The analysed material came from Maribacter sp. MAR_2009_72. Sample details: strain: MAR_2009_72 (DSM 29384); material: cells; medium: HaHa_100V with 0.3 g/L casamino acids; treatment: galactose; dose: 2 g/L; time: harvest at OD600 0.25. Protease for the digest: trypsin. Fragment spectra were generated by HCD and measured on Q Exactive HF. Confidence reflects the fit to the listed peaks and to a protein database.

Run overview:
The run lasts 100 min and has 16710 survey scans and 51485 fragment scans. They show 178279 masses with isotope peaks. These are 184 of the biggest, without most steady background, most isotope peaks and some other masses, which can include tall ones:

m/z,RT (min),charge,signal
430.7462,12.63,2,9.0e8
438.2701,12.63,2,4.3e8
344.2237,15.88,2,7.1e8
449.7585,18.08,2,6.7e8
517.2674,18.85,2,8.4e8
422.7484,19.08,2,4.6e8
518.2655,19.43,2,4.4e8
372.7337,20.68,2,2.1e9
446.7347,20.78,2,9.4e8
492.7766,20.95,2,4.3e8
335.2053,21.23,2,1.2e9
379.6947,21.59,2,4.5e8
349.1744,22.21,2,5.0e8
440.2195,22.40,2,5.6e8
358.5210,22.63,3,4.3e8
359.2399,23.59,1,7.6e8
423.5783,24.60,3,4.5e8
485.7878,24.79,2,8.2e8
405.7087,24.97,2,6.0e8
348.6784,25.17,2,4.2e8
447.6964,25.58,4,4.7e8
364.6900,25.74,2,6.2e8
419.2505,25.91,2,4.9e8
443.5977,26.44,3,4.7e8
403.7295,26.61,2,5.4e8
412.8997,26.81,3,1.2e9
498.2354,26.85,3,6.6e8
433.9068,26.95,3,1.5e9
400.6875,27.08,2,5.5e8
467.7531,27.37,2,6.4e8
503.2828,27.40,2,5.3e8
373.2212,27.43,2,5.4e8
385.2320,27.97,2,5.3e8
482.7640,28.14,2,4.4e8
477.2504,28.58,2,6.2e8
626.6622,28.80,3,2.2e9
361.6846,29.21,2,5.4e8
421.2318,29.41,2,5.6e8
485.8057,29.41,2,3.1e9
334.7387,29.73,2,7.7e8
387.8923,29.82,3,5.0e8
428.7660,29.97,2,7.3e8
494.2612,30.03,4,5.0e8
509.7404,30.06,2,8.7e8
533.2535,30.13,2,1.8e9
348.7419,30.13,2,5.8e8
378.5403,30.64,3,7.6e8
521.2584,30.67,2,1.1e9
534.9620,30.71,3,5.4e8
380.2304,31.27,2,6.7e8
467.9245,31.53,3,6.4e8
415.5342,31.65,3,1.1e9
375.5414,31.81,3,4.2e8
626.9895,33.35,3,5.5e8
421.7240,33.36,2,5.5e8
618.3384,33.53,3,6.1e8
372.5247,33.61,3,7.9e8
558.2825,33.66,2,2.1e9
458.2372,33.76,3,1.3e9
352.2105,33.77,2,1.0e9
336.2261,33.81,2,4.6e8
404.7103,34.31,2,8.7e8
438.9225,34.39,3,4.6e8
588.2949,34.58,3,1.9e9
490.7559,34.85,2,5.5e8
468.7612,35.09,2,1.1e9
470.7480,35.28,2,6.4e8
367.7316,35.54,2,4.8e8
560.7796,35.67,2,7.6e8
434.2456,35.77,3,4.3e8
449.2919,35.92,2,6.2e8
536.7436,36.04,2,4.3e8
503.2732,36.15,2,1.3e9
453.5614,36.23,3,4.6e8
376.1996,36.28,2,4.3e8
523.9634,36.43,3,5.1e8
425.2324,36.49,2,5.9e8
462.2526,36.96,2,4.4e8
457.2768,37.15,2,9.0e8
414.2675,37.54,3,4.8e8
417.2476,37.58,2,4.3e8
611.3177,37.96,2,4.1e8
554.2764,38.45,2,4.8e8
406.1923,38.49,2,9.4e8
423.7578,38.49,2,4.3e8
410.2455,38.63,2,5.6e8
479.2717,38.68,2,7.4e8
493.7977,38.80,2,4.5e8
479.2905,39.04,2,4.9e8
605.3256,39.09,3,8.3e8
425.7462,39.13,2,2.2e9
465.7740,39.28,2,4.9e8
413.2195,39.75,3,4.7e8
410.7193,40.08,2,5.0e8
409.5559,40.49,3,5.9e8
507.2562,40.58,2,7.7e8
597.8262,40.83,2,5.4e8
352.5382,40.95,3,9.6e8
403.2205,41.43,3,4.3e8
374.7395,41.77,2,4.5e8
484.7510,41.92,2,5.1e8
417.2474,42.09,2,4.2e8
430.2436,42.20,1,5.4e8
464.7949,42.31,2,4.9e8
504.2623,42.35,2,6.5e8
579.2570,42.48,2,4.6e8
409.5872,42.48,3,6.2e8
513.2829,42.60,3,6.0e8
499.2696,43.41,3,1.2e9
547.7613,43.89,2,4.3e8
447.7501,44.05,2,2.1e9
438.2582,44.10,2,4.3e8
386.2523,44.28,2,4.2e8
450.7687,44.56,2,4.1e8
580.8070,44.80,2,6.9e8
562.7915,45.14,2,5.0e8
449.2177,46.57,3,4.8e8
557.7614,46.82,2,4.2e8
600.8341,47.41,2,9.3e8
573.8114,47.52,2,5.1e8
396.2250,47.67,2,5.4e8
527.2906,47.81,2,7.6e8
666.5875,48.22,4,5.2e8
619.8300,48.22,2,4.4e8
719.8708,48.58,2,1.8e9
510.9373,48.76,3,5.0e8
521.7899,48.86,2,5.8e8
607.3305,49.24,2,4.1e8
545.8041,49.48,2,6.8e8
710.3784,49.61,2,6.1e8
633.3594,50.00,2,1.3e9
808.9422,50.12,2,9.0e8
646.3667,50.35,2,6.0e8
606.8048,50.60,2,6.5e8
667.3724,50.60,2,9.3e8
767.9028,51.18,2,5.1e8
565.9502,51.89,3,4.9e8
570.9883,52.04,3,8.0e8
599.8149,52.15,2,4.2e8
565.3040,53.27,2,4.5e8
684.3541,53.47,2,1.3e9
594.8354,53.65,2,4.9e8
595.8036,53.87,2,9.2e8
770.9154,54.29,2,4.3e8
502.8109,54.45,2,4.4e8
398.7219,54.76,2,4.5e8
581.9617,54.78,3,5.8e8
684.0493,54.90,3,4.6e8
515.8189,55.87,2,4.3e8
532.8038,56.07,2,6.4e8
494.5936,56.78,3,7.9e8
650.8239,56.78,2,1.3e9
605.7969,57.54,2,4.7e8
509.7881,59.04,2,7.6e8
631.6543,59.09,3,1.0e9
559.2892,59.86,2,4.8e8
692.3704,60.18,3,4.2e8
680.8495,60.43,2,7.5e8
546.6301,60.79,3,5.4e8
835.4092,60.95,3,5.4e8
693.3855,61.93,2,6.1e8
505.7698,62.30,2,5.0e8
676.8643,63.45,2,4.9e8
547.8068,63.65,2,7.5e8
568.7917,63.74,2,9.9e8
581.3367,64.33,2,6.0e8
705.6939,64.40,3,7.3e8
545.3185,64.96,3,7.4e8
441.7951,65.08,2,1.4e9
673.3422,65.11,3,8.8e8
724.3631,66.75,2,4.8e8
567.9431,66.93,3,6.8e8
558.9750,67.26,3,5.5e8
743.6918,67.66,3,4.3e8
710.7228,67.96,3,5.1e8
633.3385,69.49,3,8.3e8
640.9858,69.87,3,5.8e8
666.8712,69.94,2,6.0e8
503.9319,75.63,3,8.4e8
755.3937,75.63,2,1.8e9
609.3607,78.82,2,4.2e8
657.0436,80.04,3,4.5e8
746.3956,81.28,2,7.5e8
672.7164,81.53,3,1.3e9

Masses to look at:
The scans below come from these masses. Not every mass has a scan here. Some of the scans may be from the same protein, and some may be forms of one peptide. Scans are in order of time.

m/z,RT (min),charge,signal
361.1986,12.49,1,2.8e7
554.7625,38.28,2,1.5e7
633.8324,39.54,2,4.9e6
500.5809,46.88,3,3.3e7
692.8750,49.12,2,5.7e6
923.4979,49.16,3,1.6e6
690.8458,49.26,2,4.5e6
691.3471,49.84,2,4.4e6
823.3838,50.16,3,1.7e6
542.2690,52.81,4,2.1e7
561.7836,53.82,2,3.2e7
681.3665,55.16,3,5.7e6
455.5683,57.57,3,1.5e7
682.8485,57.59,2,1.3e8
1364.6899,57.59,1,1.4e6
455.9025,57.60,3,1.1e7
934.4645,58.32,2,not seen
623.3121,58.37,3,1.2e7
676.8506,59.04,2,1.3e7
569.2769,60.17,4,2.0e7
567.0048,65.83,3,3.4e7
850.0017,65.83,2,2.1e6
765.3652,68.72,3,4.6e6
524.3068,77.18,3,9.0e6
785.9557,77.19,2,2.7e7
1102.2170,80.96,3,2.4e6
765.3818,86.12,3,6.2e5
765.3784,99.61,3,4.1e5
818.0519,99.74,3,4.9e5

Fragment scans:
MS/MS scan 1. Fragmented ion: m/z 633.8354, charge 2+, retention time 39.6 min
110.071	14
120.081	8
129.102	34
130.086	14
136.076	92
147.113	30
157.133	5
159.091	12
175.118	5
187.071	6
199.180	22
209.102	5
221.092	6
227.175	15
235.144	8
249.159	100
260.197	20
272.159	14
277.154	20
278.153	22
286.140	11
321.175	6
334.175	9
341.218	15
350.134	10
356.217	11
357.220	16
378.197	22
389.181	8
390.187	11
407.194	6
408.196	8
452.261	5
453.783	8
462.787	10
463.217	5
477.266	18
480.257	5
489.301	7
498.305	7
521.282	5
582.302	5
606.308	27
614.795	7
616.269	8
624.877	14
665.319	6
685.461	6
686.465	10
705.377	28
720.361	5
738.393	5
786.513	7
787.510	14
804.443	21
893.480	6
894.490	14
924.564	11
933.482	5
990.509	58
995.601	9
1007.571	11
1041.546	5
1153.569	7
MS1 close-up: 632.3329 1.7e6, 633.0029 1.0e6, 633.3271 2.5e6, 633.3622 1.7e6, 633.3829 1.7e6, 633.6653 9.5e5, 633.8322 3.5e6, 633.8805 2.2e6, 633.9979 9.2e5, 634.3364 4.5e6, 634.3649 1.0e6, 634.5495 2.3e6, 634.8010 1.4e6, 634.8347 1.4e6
Ion assignments:
147.11	y1 +K
321.18	y3 +SS
378.20	y4 +G
477.27	y5 +V
606.31	y6 +E
705.38	y7 +V
804.44	y8 +V
933.48	y9 +E
990.51	y10 +G
1153.57	y11 +Y
277.15	b2 +LY
334.18	b3 +G
463.22	b4 +E
129.10	y1-H2O
130.09	y1-NH3
249.16	a2
187.07	int GE
221.09	int YG
286.14	int GEV
350.13	int YGE
136.08	Y immonium
Potential peptides:
1. LYGEVVEVGSSK (almost certain)

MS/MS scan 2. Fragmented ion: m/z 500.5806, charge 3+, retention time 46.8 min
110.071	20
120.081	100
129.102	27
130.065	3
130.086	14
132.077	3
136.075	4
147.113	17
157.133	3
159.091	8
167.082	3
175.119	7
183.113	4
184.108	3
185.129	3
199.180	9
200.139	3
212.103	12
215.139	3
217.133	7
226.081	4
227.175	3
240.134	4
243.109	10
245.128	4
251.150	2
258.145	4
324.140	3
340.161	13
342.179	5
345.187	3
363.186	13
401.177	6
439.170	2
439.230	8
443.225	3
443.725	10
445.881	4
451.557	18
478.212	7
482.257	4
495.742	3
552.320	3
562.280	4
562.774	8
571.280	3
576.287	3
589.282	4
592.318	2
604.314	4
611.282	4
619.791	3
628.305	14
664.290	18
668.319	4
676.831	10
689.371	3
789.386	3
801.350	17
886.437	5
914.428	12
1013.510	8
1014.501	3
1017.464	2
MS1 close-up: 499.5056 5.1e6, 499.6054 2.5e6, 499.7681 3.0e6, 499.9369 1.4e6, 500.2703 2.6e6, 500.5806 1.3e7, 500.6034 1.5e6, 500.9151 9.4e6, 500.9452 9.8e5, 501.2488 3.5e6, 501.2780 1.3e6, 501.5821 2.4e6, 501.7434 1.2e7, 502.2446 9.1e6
Ion assignments:
147.11	y1 +K
363.19	y3 +SE
478.21	y4 +D
664.29	y5 +W
801.35	y6 +H
401.18	y6(2+)
914.43	y7 +L
1013.51	y8 +V
571.28	y9(2+) +Q
628.31	y10(2+) +N
676.83	y11(2+) +P
451.56	y11(3+)
245.13	b2 +FP
129.10	y1-H2O
130.09	y1-NH3
258.15	y2-H2O
324.14	y5-NH3(2+)
562.28	y9-H2O(2+)
562.77	y9-NH3(2+)
619.79	y10-NH3(2+)
217.13	a2
184.11	int PN-CO
212.10	int PN
243.11	int NQ
251.15	int LH
340.16	int PNQ
342.18	int NQV
439.17	int HWD
439.23	int PNQV
689.37	int PNQVLH
110.07	H immonium
120.08	F immonium
159.09	W immonium
Potential peptides:
1. FPNQVLHWDSEK (almost certain)

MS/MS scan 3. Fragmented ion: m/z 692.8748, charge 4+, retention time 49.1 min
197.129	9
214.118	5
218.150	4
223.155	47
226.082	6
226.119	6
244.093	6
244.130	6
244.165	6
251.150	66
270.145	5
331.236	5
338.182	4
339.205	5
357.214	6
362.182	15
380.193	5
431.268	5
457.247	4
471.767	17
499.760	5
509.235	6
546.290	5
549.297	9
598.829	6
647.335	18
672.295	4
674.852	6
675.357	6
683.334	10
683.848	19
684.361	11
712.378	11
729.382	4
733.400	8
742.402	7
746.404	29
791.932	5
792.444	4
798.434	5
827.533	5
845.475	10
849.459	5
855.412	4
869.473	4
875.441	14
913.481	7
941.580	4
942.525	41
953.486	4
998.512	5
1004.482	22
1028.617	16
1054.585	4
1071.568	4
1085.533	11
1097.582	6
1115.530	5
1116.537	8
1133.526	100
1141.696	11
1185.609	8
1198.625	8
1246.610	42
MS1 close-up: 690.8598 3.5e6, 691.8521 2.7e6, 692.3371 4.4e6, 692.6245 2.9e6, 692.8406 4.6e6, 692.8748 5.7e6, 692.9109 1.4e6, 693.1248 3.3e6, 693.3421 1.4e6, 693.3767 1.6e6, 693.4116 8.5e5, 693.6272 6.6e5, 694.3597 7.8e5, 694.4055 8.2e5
Ion assignments:
546.29	y5
647.34	y6 +T
746.40	y7 +V
845.48	y8 +V
942.53	y9 +P
471.77	y9(2+)
1071.57	y10 +E
1185.61	y11 +N
798.43	b7
869.47	b8 +A
998.51	b9 +E
499.76	b9(2+)
1097.58	b10 +V
549.30	b10(2+)
598.83	b11(2+) +V
742.40	b14(2+) +TSV
791.93	b15(2+) +V
913.48	b17(2+) +NE
729.38	y7-NH3
684.36	b13-NH3(2+)
733.40	b14-H2O(2+)
953.49	b18-NH3(2+)
Potential peptides:
1. KKESPVEAEVVTSVVNEPVVTDNAVK picked at isotope +1 (almost certain)

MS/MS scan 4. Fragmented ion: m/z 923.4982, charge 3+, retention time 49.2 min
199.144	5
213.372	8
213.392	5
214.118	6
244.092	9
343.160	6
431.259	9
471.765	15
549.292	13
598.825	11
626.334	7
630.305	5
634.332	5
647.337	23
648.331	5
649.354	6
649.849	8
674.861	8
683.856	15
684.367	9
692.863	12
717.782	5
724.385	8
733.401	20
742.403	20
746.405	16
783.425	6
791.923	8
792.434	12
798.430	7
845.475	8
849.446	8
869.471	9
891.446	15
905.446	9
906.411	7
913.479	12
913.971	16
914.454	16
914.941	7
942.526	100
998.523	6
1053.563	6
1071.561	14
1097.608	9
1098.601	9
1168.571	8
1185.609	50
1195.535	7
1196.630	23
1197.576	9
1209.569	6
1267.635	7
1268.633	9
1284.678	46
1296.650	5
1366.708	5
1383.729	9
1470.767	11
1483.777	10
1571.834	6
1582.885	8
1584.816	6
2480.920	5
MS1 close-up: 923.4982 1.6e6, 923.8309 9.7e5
Ion assignments:
431.26	y4
647.34	y6 +TD
746.41	y7 +V
845.48	y8 +V
942.53	y9 +P
471.77	y9(2+)
1071.56	y10 +E
1185.61	y11 +N
1284.68	y12 +V
1383.73	y13 +V
1470.77	y14 +S
1571.83	y15 +T
798.43	b7
869.47	b8 +A
998.52	b9 +E
549.29	b10(2+) +V
1196.63	b11 +V
598.83	b11(2+)
649.35	b12(2+) +T
692.86	b13(2+) +S
1483.78	b14 +V
742.40	b14(2+)
1582.89	b15 +V
791.92	b15(2+)
913.48	b17(2+) +NE
630.31	y6-NH3
1053.56	y10-H2O
1168.57	y11-NH3
1267.64	y12-NH3
634.33	y12-NH3(2+)
1366.71	b13-H2O
683.86	b13-H2O(2+)
684.37	b13-NH3(2+)
733.40	b14-H2O(2+)
783.43	b15-NH3(2+)
199.14	int VV
214.12	int VN
244.09	int NE
343.16	int VNE
1268.63	y12-NH3 isotope
Potential peptides:
1. KKESPVEAEVVTSVVNEPVVTDNAVK picked at isotope +1 (almost certain)

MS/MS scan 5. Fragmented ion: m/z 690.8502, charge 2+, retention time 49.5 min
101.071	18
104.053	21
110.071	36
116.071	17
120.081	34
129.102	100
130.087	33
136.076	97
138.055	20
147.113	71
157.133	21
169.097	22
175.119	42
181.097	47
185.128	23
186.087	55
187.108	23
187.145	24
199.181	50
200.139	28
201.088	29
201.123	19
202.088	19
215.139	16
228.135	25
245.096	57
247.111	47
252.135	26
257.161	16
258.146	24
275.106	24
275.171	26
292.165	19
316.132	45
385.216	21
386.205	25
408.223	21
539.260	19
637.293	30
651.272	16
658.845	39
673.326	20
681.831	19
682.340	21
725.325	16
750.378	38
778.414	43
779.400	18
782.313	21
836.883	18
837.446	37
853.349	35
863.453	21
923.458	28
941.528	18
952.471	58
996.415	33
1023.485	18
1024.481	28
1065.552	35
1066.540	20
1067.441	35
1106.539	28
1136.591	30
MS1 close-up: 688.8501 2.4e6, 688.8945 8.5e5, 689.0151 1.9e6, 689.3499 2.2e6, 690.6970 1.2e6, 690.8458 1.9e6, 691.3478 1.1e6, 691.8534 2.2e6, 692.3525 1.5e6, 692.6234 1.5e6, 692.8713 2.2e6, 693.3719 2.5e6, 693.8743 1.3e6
Ion assignments:
147.11	y1 +K
275.17	y2 +Q
837.45	y7
952.47	y8 +D
1065.55	y9 +L
1136.59	y10 +A
245.10	b2 +M[+15.9949]P
316.13	b3 +A
129.10	y1-H2O
130.09	y1-NH3
257.16	y2-H2O
258.15	y2-NH3
385.22	y3-H2O
386.21	y3-NH3
181.10	b2-CH4SO
252.14	b3-CH4SO
658.85	parent-CH4SO(2+)
681.83	parent-H2O(2+)
101.07	Q immonium
104.05	M immonium
120.08	F immonium
Potential peptides:
1. M[+15.9949]PALDFSSIQQK (highly likely)

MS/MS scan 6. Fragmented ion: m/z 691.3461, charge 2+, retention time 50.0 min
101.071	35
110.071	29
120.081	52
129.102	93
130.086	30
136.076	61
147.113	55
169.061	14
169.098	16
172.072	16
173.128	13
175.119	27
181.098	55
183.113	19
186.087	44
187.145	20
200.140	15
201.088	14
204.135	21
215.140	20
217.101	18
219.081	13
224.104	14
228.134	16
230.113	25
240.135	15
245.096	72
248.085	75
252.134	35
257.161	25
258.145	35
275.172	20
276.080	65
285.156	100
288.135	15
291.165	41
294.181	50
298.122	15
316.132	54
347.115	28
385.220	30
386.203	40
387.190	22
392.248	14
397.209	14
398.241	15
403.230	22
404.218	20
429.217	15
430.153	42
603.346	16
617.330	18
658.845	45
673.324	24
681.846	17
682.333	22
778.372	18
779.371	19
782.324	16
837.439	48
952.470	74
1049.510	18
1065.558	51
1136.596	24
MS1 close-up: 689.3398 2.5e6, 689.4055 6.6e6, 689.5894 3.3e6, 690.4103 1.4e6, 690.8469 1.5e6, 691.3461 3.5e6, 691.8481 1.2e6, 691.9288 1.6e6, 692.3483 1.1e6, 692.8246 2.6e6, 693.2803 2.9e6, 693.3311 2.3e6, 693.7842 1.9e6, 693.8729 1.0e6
Ion assignments:
147.11	y1 +K
275.17	y2 +Q
403.23	y3 +Q
603.35	y5 +SI
952.47	y8 +DFS
1065.56	y9 +L
1136.60	y10 +A
617.33	y11(2+) +P
245.10	b2 +M[+15.9949]P
316.13	b3 +A
429.22	b4 +L
129.10	y1-H2O
130.09	y1-NH3
257.16	y2-H2O
258.15	y2-NH3
385.22	y3-H2O
386.20	y3-NH3
181.10	b2-CH4SO
252.13	b3-CH4SO
298.12	b3-H2O
217.10	a2
288.14	a3
658.85	parent-CH4SO(2+)
681.85	parent-H2O(2+)
682.33	parent-NH3(2+)
397.21	int PALD
101.07	Q immonium
120.08	F immonium
Potential peptides:
1. M[+15.9949]PALDFSSIQQK picked at isotope +1 (almost certain)

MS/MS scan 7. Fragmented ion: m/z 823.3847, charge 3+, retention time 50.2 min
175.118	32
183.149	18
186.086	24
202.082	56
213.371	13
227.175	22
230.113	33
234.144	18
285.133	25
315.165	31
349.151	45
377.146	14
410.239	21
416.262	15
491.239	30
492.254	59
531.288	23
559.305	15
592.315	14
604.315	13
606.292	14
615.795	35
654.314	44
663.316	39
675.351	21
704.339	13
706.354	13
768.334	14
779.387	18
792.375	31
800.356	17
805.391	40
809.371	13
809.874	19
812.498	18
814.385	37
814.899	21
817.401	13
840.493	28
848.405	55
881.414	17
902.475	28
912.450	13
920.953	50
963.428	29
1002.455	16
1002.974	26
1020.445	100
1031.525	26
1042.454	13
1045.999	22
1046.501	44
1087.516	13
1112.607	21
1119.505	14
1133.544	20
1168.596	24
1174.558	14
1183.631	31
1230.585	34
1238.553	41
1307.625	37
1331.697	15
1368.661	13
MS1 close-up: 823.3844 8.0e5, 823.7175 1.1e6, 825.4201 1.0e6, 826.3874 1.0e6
Ion assignments:
175.12	y1 +R
491.24	y4 +AMN
604.32	y5 +I
675.35	y6 +A
902.48	y8 +NL
1031.53	y9 +E
1168.60	y10 +H
1368.66	y12 +EA
792.38	y14(2+) +SQ
920.95	y17(2+) +GSI
1046.00	y19(2+) +SY
1119.51	y20(2+) +M[+15.9949]
230.11	b3 +TGA
377.15	b4 +M[+15.9949]
912.45	y17-NH3(2+)
1087.52	y20-CH4SO(2+)
1174.56	y22-H2O(2+)
349.15	a4
1046.50	y19(2+) isotope
Potential peptides:
1. TGAM[+15.9949]SYGSISQEAHENLAIAMNR picked at isotope +1 (almost certain)

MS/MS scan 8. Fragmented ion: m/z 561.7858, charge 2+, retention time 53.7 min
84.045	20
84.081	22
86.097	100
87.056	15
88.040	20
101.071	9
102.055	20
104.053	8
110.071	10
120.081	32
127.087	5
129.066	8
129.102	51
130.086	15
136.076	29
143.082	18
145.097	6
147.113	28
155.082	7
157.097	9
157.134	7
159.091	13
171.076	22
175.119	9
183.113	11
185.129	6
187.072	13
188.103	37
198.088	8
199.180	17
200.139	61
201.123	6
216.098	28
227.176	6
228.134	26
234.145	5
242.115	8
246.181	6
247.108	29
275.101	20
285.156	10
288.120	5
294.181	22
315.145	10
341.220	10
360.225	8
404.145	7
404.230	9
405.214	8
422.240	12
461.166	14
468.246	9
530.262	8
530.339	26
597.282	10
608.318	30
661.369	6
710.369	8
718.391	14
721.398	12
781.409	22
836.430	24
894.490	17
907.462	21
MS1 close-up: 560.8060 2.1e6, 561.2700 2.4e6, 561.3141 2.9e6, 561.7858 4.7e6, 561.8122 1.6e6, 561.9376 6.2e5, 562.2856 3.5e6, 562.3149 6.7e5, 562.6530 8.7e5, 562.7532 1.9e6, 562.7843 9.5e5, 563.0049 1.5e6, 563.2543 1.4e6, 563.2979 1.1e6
Ion assignments:
147.11	y1 +K
294.18	y2 +F
422.24	y3 +Q
608.32	y4 +W
721.40	y5 +I
836.43	y6 +D
907.46	y7 +A
216.10	b2 +NT
129.10	y1-H2O
130.09	y1-NH3
404.23	y3-H2O
405.21	y3-NH3
198.09	b2-H2O
87.06	a1
188.10	a2
288.12	int TAD
84.05	Q-NH3 immonium
84.08	K-NH3 immonium
86.10	L/I immonium
88.04	D immonium
101.07	Q immonium
120.08	F immonium
159.09	W immonium
Potential peptides:
1. NTADIWQFK (highly likely)

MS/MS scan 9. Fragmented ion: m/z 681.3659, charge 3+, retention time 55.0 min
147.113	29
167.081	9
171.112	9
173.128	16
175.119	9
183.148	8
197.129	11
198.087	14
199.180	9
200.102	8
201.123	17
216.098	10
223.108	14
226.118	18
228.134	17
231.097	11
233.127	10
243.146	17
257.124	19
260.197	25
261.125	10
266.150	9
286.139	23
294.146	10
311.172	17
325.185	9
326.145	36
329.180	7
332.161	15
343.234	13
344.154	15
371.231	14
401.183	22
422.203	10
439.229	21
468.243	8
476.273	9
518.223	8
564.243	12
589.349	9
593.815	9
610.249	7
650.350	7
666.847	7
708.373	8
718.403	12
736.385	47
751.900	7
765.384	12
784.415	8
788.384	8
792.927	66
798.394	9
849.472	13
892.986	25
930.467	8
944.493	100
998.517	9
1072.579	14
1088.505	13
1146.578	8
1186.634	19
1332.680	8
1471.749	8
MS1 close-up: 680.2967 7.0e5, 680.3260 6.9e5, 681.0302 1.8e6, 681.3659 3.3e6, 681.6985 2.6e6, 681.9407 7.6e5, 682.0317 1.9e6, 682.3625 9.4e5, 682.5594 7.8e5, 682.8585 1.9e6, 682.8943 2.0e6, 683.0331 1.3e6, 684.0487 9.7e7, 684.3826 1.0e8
Ion assignments:
147.11	y1 +K
260.20	y2 +L
476.27	y4 +SE
589.35	y5 +L
718.40	y6 +E
944.49	y8 +PE
1072.58	y9 +K
1186.63	y10 +N
593.82	y10(2+)
650.35	y11(2+) +I
1471.75	y13 +GD
736.39	y13(2+)
792.93	y14(2+) +I
849.47	y15(2+) +I
892.99	y16(2+) +S
257.12	b3 +GAQ
344.15	b4 +S
371.23	y3-H2O
784.42	y14-NH3(2+)
326.15	b4-H2O
439.23	b5-H2O
171.11	int IG
173.13	int SI-CO
198.09	int QS-H2O
200.10	int AQ
201.12	int SI
216.10	int QS
228.13	int IN
243.15	int NK
286.14	int IGD
311.17	int QSI-H2O
329.18	int QSI
Potential peptides:
1. GAQSIIGDINKPEELSELK picked at isotope +1 (almost certain)

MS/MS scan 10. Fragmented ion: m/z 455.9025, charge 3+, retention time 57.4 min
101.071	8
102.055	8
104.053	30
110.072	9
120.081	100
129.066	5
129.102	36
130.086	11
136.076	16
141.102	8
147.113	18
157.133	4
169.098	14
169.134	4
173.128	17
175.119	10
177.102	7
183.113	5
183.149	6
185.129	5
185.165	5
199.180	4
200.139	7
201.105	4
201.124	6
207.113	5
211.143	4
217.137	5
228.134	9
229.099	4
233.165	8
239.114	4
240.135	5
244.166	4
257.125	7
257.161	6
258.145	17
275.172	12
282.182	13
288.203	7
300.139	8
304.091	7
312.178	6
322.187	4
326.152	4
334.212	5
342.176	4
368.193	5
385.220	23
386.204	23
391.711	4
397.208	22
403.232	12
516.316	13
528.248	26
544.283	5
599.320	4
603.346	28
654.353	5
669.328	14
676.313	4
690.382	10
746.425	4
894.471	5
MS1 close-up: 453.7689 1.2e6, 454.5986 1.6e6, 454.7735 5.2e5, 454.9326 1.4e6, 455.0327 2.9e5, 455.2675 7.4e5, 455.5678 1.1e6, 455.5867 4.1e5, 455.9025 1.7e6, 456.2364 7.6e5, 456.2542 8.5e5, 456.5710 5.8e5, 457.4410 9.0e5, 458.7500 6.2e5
Ion assignments:
147.11	y1 +K
275.17	y2 +Q
403.23	y3 +Q
516.32	y4 +I
603.35	y5 +S
690.38	y6 +S
229.10	b2 +MP
300.14	b3 +A
528.25	b5 +LD
129.10	y1-H2O
130.09	y1-NH3
257.16	y2-H2O
258.15	y2-NH3
385.22	y3-H2O
386.20	y3-NH3
201.11	a2
141.10	int PA-CO
157.13	int AL-CO
169.10	int PA
173.13	int SI-CO
183.11	int SI-H2O
185.13	int AL
201.12	int SI
257.13	int QQ
282.18	int PAL
397.21	int PALD
101.07	Q immonium
104.05	M immonium
120.08	F immonium
Potential peptides:
1. MPALDFSSIQQK picked at isotope +1 (almost certain)

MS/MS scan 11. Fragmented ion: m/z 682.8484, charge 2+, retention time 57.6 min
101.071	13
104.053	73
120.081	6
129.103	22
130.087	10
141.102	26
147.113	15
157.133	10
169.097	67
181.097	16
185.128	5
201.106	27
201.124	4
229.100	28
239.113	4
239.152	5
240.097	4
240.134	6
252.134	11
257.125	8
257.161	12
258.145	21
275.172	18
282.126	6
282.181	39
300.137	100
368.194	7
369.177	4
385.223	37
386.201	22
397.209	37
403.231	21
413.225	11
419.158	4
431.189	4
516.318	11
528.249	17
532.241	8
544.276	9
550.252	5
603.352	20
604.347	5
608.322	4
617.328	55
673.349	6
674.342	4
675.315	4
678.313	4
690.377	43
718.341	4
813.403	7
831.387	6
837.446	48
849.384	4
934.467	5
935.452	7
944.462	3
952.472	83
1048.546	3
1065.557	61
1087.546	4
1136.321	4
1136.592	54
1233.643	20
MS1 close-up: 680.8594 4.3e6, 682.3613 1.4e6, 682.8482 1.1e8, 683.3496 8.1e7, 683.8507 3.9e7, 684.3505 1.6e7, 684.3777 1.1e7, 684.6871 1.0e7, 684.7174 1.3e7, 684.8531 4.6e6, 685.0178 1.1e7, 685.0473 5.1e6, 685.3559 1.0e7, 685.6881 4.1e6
Against scan 5, this peptide measures about 16.00 Da lighter. Shared peaks include scan 5's y1, y2, y7, y8, y9 and y10. Moved by the same mass: scan 5's b3 to 300.14.
Ion assignments:
147.11	y1 +K
275.17	y2 +Q
403.23	y3 +Q
516.32	y4 +I
603.35	y5 +S
690.38	y6 +S
837.45	y7 +F
952.47	y8 +D
1065.56	y9 +L
1136.59	y10 +A
1233.64	y11 +P
617.33	y11(2+)
229.10	b2 +MP
300.14	b3 +A
413.23	b4 +L
528.25	b5 +D
675.32	b6 +F
849.38	b8 +SS
129.10	y1-H2O
130.09	y1-NH3
257.16	y2-H2O
258.15	y2-NH3
386.20	y3-NH3
673.35	y6-NH3
934.47	y8-H2O
935.45	y8-NH3
608.32	y11-H2O(2+)
282.13	b3-H2O
944.46	b9-H2O
201.11	a2
141.10	int PA-CO
157.13	int AL-CO
169.10	int PA
185.13	int AL
201.12	int SI
257.13	int QQ
282.18	int PAL
397.21	int PALD
544.28	int PALDF
101.07	Q immonium
104.05	M immonium
120.08	F immonium
Potential peptides:
1. MPALDFSSIQQK (almost certain)

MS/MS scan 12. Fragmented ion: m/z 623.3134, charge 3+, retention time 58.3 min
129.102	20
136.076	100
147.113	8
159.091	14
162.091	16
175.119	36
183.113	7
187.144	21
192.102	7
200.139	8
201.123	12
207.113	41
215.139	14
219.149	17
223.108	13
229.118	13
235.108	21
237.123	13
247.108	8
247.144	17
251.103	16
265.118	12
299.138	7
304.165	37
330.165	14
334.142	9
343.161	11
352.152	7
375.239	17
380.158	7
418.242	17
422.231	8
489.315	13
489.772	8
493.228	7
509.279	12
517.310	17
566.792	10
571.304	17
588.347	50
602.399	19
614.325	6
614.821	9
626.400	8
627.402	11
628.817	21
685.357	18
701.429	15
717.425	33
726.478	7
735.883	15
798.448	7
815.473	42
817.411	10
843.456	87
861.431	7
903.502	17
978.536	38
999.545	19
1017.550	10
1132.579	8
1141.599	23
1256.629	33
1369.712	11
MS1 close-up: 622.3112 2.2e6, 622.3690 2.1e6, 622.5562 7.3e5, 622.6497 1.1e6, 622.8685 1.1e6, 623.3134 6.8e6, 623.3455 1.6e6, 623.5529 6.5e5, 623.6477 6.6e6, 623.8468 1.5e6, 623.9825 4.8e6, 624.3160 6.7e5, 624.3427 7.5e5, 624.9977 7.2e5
Ion assignments:
175.12	y1 +R
418.24	y3 +KD
517.31	y4 +V
588.35	y5 +A
701.43	y6 +I
815.47	y7 +N
978.54	y8 +Y
489.77	y8(2+)
1141.60	y9 +Y
571.30	y9(2+)
1256.63	y10 +D
628.82	y10(2+)
1369.71	y11 +L
685.36	y11(2+)
735.88	y12(2+) +T
817.41	y13(2+) +Y
235.11	b2 +FS
798.45	y7-NH3
380.16	b3-H2O
207.11	a2
187.14	int TL-CO
201.12	int LD-CO
215.14	int TL
223.11	int SY-CO
229.12	int LD
237.12	int YT-CO
247.11	int YT-H2O
251.10	int SY
265.12	int YT
330.17	int TLD
334.14	int SYT-H2O
352.15	int SYT
493.23	int YTLD
136.08	Y immonium
Potential peptides:
1. FSYTLDYYNIAVKDR (almost certain)

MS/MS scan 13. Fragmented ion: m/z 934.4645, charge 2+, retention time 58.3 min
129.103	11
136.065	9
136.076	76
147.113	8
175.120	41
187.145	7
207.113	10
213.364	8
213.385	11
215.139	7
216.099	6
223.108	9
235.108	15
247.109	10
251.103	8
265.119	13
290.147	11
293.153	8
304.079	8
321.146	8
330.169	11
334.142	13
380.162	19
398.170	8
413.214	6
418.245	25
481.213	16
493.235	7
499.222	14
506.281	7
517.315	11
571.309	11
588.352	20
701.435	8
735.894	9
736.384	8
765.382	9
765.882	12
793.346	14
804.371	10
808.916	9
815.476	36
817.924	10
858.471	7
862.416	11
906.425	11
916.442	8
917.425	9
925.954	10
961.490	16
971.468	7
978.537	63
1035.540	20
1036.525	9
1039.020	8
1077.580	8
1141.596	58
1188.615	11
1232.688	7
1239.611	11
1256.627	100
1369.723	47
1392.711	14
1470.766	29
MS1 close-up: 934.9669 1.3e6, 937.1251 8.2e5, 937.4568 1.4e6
Same neutral mass as scan 12, at another charge and at about the same time. Recurring here: scan 12's y6, y7, y8, y9, y9(2+), y10, y11 and y12(2+).
Ion assignments:
175.12	y1 +R
290.15	y2 +D
418.25	y3 +K
517.32	y4 +V
588.35	y5 +A
701.44	y6 +I
815.48	y7 +N
978.54	y8 +Y
1141.60	y9 +Y
571.31	y9(2+)
1256.63	y10 +D
1369.72	y11 +L
1470.77	y12 +T
735.89	y12(2+)
235.11	b2 +FS
398.17	b3 +Y
499.22	b4 +T
1239.61	y10-NH3
808.92	y13-NH3(2+)
380.16	b3-H2O
481.21	b4-H2O
207.11	a2
925.95	parent-NH3(2+)
187.15	int TL-CO
215.14	int TL
223.11	int SY-CO
247.11	int YT-H2O
251.10	int SY
265.12	int YT
330.17	int TLD
493.24	int YTLD
136.08	Y immonium
Potential peptides:
1. FSYTLDYYNIAVKDR (almost certain)

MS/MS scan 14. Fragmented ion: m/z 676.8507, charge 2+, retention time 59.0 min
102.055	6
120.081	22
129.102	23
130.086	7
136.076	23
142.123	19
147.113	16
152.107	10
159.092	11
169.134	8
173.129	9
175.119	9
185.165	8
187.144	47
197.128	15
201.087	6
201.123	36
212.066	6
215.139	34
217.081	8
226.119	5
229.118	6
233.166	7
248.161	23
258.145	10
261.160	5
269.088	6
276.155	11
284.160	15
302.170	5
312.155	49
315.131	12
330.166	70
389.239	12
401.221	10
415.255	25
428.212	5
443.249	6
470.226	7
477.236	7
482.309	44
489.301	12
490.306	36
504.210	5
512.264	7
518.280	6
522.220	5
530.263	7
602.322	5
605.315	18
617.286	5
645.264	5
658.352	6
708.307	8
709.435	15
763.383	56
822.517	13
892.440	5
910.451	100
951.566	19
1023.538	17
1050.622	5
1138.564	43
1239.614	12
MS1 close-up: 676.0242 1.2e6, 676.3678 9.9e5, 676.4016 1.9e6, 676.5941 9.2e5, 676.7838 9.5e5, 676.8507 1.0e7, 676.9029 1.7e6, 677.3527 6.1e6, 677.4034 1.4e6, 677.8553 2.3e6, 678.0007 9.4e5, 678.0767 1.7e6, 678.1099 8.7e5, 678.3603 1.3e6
Ion assignments:
147.11	y1 +K
276.16	y2 +E
389.24	y3 +L
518.28	y4 +E
605.32	y5 +S
763.38	y7 +SA
910.45	y8 +F
1023.54	y9 +I
1138.56	y10 +D
1239.61	y11 +T
215.14	b2 +LT
330.17	b3 +D
443.25	b4 +I
129.10	y1-H2O
130.09	y1-NH3
258.15	y2-H2O
892.44	y8-H2O
197.13	b2-H2O
312.16	b3-H2O
187.14	a2
302.17	a3
415.26	a4
201.12	int DI-CO
217.08	int TD
229.12	int DI
233.17	int IF-CO
261.16	int IF
477.24	int TDIF
102.06	E immonium
120.08	F immonium
Potential peptides:
1. LTDIFSASELEK (almost certain)

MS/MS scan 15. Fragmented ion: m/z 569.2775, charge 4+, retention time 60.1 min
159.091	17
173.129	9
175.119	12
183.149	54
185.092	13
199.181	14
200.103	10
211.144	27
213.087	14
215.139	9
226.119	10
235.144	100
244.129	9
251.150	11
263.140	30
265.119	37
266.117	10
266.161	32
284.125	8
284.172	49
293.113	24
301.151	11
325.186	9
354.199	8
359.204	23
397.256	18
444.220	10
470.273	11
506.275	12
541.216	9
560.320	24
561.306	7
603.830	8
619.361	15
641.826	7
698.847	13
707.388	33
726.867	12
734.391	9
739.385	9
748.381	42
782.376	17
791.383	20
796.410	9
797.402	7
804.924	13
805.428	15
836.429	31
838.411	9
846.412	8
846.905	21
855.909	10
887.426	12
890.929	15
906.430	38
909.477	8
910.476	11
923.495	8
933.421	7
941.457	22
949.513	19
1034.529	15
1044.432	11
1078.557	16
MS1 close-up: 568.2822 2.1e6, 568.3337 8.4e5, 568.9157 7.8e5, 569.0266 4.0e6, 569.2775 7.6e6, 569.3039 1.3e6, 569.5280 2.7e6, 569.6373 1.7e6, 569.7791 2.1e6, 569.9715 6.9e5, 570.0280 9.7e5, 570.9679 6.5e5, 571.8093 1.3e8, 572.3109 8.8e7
Ion assignments:
284.17	y2 +HK
397.26	y3 +I
560.32	y4 +Y
707.39	y5 +F
354.20	y5(2+)
836.43	y6 +E
949.51	y7 +L
1078.56	y8 +E
603.83	y9(2+) +K
726.87	y11(2+) +MD
791.38	y12(2+) +E
890.93	y14(2+) +AQ
941.46	y15(2+) +T
263.14	b2 +VY
266.16	y2-H2O
782.38	y12-H2O(2+)
846.41	y13-H2O(2+)
846.91	y13-NH3(2+)
235.14	a2
301.15	int TAQ
Potential peptides:
1. VYETAQEMDKELEFYIHK picked at isotope +1 (almost certain)

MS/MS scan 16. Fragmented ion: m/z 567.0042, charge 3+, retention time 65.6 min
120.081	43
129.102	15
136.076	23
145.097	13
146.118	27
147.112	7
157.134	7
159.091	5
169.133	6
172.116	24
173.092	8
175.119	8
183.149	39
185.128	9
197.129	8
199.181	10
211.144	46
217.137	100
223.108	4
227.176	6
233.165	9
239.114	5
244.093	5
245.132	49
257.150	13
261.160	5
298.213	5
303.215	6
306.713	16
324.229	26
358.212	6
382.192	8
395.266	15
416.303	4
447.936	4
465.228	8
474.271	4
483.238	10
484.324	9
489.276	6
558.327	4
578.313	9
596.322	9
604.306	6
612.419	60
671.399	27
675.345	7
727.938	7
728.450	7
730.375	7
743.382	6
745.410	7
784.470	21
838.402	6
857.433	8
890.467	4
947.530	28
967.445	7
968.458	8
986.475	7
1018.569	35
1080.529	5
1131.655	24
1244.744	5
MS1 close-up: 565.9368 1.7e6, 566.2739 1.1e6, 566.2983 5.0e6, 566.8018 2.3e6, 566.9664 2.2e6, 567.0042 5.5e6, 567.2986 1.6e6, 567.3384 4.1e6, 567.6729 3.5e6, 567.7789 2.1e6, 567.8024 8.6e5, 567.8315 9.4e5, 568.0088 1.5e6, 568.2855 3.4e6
Ion assignments:
147.11	y1 +K
303.22	y2 +R
416.30	y3 +L
612.42	y5 +PV
306.71	y5(2+)
784.47	y7 +GD
947.53	y8 +Y
474.27	y8(2+)
1018.57	y9 +A
1131.66	y10 +I
1244.74	y11 +I
671.40	y12(2+) +P
447.94	y12(3+)
727.94	y13(2+) +L
245.13	b2 +MI
358.21	b3 +L
129.10	y1-H2O
217.14	a2
157.13	int IA-CO
169.13	int PV-CO
183.15	int LP-CO
185.13	int IA
197.13	int PV
199.18	int IL-CO
211.14	int LP
227.18	int IL
298.21	int IIA
324.23	int ILP
395.27	int PIIA
558.33	int PIIAY
136.08	Y immonium
Potential peptides:
1. MILPIIAYGDPVLRK (almost certain)
From: Peptide deformylase (def, A0A1H4PHD0, Maribacter dokdonensis)

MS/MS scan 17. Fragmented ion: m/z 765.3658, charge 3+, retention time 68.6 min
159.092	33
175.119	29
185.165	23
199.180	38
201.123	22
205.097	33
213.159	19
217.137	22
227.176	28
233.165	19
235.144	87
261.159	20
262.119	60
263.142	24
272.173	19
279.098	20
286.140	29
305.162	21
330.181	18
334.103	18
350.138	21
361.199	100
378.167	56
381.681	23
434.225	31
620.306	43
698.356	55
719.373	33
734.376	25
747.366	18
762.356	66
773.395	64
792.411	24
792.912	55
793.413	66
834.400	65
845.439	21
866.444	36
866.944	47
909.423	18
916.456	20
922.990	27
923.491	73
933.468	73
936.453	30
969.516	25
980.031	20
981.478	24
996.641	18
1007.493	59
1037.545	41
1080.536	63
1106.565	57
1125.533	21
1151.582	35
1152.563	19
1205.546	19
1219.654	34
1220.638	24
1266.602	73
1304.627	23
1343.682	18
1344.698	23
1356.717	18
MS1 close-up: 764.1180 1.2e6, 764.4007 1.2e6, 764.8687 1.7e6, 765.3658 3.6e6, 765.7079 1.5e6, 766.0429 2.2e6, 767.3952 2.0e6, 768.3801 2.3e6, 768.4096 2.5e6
Ion assignments:
175.12	y1 +R
361.20	y2 +W
773.40	y6
936.45	y7 +Y
1007.49	y8 +A
1106.57	y9 +V
1219.65	y10 +L
1356.72	y11 +H
981.48	y17(2+)
205.10	b2 +FG
262.12	b3 +G
159.09	W immonium
Potential peptides:
1. FGGATGNFN[+0.9840]AHLVAYPSIDWR (about even)
2. FGGATGN[+0.9840]FNAHLVAYPSIDWR (about even)
The doubt is over which residue is modified.

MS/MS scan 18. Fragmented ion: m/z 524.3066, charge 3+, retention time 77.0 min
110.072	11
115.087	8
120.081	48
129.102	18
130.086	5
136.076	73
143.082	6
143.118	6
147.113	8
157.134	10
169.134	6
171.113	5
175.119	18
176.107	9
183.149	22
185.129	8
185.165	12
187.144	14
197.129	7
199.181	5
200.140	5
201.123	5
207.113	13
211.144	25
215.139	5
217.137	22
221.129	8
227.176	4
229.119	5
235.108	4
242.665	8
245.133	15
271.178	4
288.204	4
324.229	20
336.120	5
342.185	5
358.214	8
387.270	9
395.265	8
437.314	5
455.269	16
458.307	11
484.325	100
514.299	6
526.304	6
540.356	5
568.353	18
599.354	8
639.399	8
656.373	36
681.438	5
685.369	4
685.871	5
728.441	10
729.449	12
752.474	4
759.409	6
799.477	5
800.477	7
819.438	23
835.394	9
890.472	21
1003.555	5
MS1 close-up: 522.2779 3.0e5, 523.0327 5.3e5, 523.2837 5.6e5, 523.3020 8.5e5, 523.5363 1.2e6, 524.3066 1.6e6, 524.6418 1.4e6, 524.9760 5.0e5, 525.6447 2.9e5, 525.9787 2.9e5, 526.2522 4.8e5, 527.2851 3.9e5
Compared with scan 16, this peptide measures about 128.09 Da lighter. The peaks in common include scan 16's b2 and b3. Moved by the same mass, divided by the ion's charge: scan 16's y2 to 175.12 (y1 here), y3 to 288.20 (y2 here), y5 to 484.33 (y4 here), y5(2+) to 242.67 (y4(2+) here), y7 to 656.37 (y6 here).
Ion assignments:
175.12	y1 +R
288.20	y2 +L
387.27	y3 +V
484.33	y4 +P
242.67	y4(2+)
599.35	y5 +D
656.37	y6 +G
819.44	y7 +Y
890.47	y8 +A
1003.56	y9 +I
245.13	b2 +MI
358.21	b3 +L
455.27	b4 +P
568.35	b5 +I
681.44	b6 +I
752.47	b7 +A
271.18	y2-NH3
217.14	a2
540.36	a5
157.13	int IA-CO
169.13	int PV-CO
183.15	int LP-CO
185.13	int IA
197.13	int PV
199.18	int IL-CO
207.11	int AY-CO
211.14	int LP
227.18	int IL
235.11	int AY
324.23	int ILP
336.12	int YGD
395.27	int PIIA
437.31	int ILPI
136.08	Y immonium
Potential peptides:
1. MILPIIAYGDPVLR (almost certain)
From: Peptide deformylase (def, A0A1H4PHD0, Maribacter dokdonensis)

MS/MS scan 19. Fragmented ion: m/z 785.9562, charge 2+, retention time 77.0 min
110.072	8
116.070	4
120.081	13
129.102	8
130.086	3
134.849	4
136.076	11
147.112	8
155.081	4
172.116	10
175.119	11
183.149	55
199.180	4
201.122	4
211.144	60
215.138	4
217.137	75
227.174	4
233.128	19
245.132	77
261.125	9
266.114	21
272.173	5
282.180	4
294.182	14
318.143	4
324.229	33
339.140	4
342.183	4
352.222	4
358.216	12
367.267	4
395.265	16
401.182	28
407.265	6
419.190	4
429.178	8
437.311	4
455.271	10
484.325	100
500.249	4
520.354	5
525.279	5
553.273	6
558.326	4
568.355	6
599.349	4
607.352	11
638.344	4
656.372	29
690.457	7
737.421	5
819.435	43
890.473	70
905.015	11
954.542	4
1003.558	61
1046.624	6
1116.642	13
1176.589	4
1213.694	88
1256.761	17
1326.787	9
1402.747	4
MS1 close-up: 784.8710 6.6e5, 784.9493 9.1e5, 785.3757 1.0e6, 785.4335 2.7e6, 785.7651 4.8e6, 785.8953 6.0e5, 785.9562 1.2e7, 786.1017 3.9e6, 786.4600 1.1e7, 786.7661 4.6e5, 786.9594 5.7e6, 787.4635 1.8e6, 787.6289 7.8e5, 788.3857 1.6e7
Same neutral mass as scan 18, in a different charge state and at about the same time. The peaks in common include that scan's b5, y1, y4, y5, y6, y7, y8 and y9.
Ion assignments:
175.12	y1 +R
484.33	y4 +PVL
599.35	y5 +D
656.37	y6 +G
819.44	y7 +Y
890.47	y8 +A
1003.56	y9 +I
1116.64	y10 +I
1213.69	y11 +P
607.35	y11(2+)
1326.79	y12 +L
245.13	b2 +MI
358.22	b3 +L
455.27	b4 +P
568.36	b5 +I
954.54	b9-H2O
217.14	a2
183.15	int LP-CO
199.18	int IL-CO
211.14	int LP
227.17	int IL
324.23	int ILP
395.27	int PIIA
437.31	int ILPI
558.33	int PIIAY
136.08	Y immonium
Potential peptides:
1. MILPIIAYGDPVLR (almost certain)
From: Peptide deformylase (def, A0A1H4PHD0, Maribacter dokdonensis)

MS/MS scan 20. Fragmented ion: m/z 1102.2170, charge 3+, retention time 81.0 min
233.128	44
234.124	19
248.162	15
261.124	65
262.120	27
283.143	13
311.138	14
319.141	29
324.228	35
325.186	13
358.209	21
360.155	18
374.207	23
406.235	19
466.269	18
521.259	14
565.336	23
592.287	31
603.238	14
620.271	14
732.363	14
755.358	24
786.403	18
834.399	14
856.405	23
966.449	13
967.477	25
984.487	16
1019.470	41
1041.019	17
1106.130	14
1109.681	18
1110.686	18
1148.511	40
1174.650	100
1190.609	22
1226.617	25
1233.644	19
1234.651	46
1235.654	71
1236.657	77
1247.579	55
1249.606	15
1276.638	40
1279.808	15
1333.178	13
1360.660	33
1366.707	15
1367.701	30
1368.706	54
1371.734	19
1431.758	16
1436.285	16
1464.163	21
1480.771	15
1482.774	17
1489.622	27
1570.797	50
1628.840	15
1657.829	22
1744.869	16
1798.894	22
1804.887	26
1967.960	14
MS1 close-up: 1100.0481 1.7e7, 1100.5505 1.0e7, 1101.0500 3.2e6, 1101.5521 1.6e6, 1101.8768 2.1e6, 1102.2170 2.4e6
Ion assignments:
248.16	y2 +TK
466.27	y4 +FA
565.34	y5 +V
1174.65	y12
1368.71	y14 +GH
1570.80	y16 +SD
1657.83	y17 +S
1804.89	y18 +F
1967.96	y19 +Y
984.49	y19(2+)
1041.02	y20(2+) +L
1190.61	y23(2+) +GEI
1276.64	y25(2+) +TA
1333.18	y26(2+) +I
360.16	b3-H2O
620.27	b5-H2O
834.40	b7-H2O
1360.66	b26-H2O(2+)
325.19	int PGLG
374.21	int PYI
Potential peptides:
1. ETFPYITAGEILYFSSDGHPGLGGLDVFATK picked at isotope +2 (highly likely)

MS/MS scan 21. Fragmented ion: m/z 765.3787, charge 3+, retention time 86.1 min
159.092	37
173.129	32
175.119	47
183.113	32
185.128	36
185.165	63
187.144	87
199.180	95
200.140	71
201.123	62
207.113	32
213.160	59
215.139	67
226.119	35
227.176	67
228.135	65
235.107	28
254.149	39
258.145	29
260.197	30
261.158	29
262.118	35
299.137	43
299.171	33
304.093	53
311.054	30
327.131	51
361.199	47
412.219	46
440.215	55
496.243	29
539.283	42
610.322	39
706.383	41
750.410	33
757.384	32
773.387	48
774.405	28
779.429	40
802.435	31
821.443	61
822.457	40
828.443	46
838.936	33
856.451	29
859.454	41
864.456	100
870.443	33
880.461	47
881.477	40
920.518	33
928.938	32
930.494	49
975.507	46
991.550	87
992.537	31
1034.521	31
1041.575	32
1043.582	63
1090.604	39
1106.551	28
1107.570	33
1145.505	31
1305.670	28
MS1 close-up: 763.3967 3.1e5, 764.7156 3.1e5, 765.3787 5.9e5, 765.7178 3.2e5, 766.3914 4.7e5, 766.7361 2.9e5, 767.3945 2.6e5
Ion assignments:
175.12	y1 +R
361.20	y2 +W
773.39	y6
1106.55	y9 +VAY
610.32	y10(2+) +L
262.12	b3 +FGG
159.09	W immonium
Potential peptides:
1. FGGATGNFNAHLVAYPSIDWR picked at isotope +1 (more likely than not)

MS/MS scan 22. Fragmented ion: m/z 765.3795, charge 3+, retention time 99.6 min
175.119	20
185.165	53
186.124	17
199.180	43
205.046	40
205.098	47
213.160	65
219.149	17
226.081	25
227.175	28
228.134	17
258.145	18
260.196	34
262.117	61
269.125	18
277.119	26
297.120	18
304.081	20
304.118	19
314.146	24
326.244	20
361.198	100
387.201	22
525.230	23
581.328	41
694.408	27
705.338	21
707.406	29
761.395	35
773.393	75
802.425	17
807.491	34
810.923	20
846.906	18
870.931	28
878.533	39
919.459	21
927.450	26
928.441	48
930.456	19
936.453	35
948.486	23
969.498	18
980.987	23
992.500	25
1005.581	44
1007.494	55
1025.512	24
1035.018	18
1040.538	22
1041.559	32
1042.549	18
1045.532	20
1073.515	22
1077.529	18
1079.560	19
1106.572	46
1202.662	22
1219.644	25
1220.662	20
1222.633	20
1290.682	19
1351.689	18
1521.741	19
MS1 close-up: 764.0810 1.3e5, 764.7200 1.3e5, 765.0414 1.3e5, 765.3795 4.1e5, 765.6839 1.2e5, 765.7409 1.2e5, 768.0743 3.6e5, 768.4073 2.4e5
Ion assignments:
175.12	y1 +R
361.20	y2 +W
773.39	y6
387.20	y6(2+)
936.45	y7 +Y
1007.49	y8 +A
1106.57	y9 +V
1219.64	y10 +L
930.46	y16(2+)
980.99	y17(2+) +T
1073.52	y20(2+) +GGA
205.10	b2 +FG
262.12	b3 +G
Potential peptides:
1. FGGATGNFNAHLVAYPSIDWR picked at isotope +1 (almost certain)

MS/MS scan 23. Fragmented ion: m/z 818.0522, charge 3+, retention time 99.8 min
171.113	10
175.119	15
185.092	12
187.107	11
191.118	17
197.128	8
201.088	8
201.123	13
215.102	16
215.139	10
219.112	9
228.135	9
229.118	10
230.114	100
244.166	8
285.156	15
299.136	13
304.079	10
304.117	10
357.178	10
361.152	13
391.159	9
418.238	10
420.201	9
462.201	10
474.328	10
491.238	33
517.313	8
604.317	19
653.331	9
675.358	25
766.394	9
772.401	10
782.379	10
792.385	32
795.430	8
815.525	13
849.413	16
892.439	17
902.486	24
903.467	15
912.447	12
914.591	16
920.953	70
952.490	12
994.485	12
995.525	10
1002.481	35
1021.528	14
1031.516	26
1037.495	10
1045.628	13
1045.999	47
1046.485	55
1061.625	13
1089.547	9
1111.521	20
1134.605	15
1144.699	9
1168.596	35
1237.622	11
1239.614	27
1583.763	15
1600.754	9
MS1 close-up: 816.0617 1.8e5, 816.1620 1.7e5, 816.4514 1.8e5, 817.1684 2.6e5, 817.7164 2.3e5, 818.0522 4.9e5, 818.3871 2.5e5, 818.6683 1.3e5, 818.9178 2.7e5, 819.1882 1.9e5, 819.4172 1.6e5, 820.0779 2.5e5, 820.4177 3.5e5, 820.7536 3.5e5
Ion assignments:
175.12	y1 +R
420.20	y3 +MN
491.24	y4 +A
604.32	y5 +I
675.36	y6 +A
902.49	y8 +NL
1031.52	y9 +E
1168.60	y10 +H
1239.61	y11 +A
1583.76	y14 +SQE
792.39	y14(2+)
892.44	y16(2+) +SI
920.95	y17(2+) +G
1002.48	y18(2+) +Y
1046.00	y19(2+) +S
1111.52	y20(2+) +M
230.11	b3 +TGA
361.15	b4 +M
912.45	y17-NH3(2+)
1037.50	y19-NH3(2+)
201.09	int EA
201.12	int SI
228.14	int NL
357.18	int ENL
Potential peptides:
1. TGAMSYGSISQEAHENLAIAMNR picked at isotope +1 (almost certain)

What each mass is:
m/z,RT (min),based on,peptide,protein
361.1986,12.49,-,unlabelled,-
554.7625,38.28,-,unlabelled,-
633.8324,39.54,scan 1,LYGEVVEVGSSK,-
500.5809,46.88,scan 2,FPNQVLHWDSEK,-
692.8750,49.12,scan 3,KKESPVEAEVVTSVVNEPVVTDNAVK picked at isotope +1,-
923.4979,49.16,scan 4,KKESPVEAEVVTSVVNEPVVTDNAVK picked at isotope +1,-
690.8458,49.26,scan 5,M[+15.9949]PALDFSSIQQK,-
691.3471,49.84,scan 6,M[+15.9949]PALDFSSIQQK picked at isotope +1,-
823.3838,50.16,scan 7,TGAM[+15.9949]SYGSISQEAHENLAIAMNR picked at isotope +1,-
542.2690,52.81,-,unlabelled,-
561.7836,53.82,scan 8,NTADIWQFK,-
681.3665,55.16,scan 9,GAQSIIGDINKPEELSELK picked at isotope +1,-
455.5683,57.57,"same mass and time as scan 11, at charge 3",MPALDFSSIQQK,-
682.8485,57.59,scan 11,MPALDFSSIQQK,-
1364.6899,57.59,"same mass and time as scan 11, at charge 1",MPALDFSSIQQK,-
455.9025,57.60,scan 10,MPALDFSSIQQK picked at isotope +1,-
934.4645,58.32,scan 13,FSYTLDYYNIAVKDR,-
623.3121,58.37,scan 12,FSYTLDYYNIAVKDR,-
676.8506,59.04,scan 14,LTDIFSASELEK,-
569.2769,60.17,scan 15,VYETAQEMDKELEFYIHK picked at isotope +1,-
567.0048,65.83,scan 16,MILPIIAYGDPVLRK,def
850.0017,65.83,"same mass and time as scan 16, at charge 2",MILPIIAYGDPVLRK,def
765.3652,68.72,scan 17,FGGATGNFN[+0.9840]AHLVAYPSIDWR (site uncertain),-
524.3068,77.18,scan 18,MILPIIAYGDPVLR,def
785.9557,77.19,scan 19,MILPIIAYGDPVLR,def
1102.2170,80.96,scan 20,ETFPYITAGEILYFSSDGHPGLGGLDVFATK picked at isotope +2,-
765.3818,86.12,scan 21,FGGATGNFNAHLVAYPSIDWR picked at isotope +1 (uncertain),-
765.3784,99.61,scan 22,FGGATGNFNAHLVAYPSIDWR picked at isotope +1,-
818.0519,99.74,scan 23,TGAMSYGSISQEAHENLAIAMNR picked at isotope +1,-

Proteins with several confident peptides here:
- Scans 16, 18 and 19: 2 peptides of Peptide deformylase (def, A0A1H4PHD0, Maribacter dokdonensis). These scans cover residues 1-15 of its 196 residues.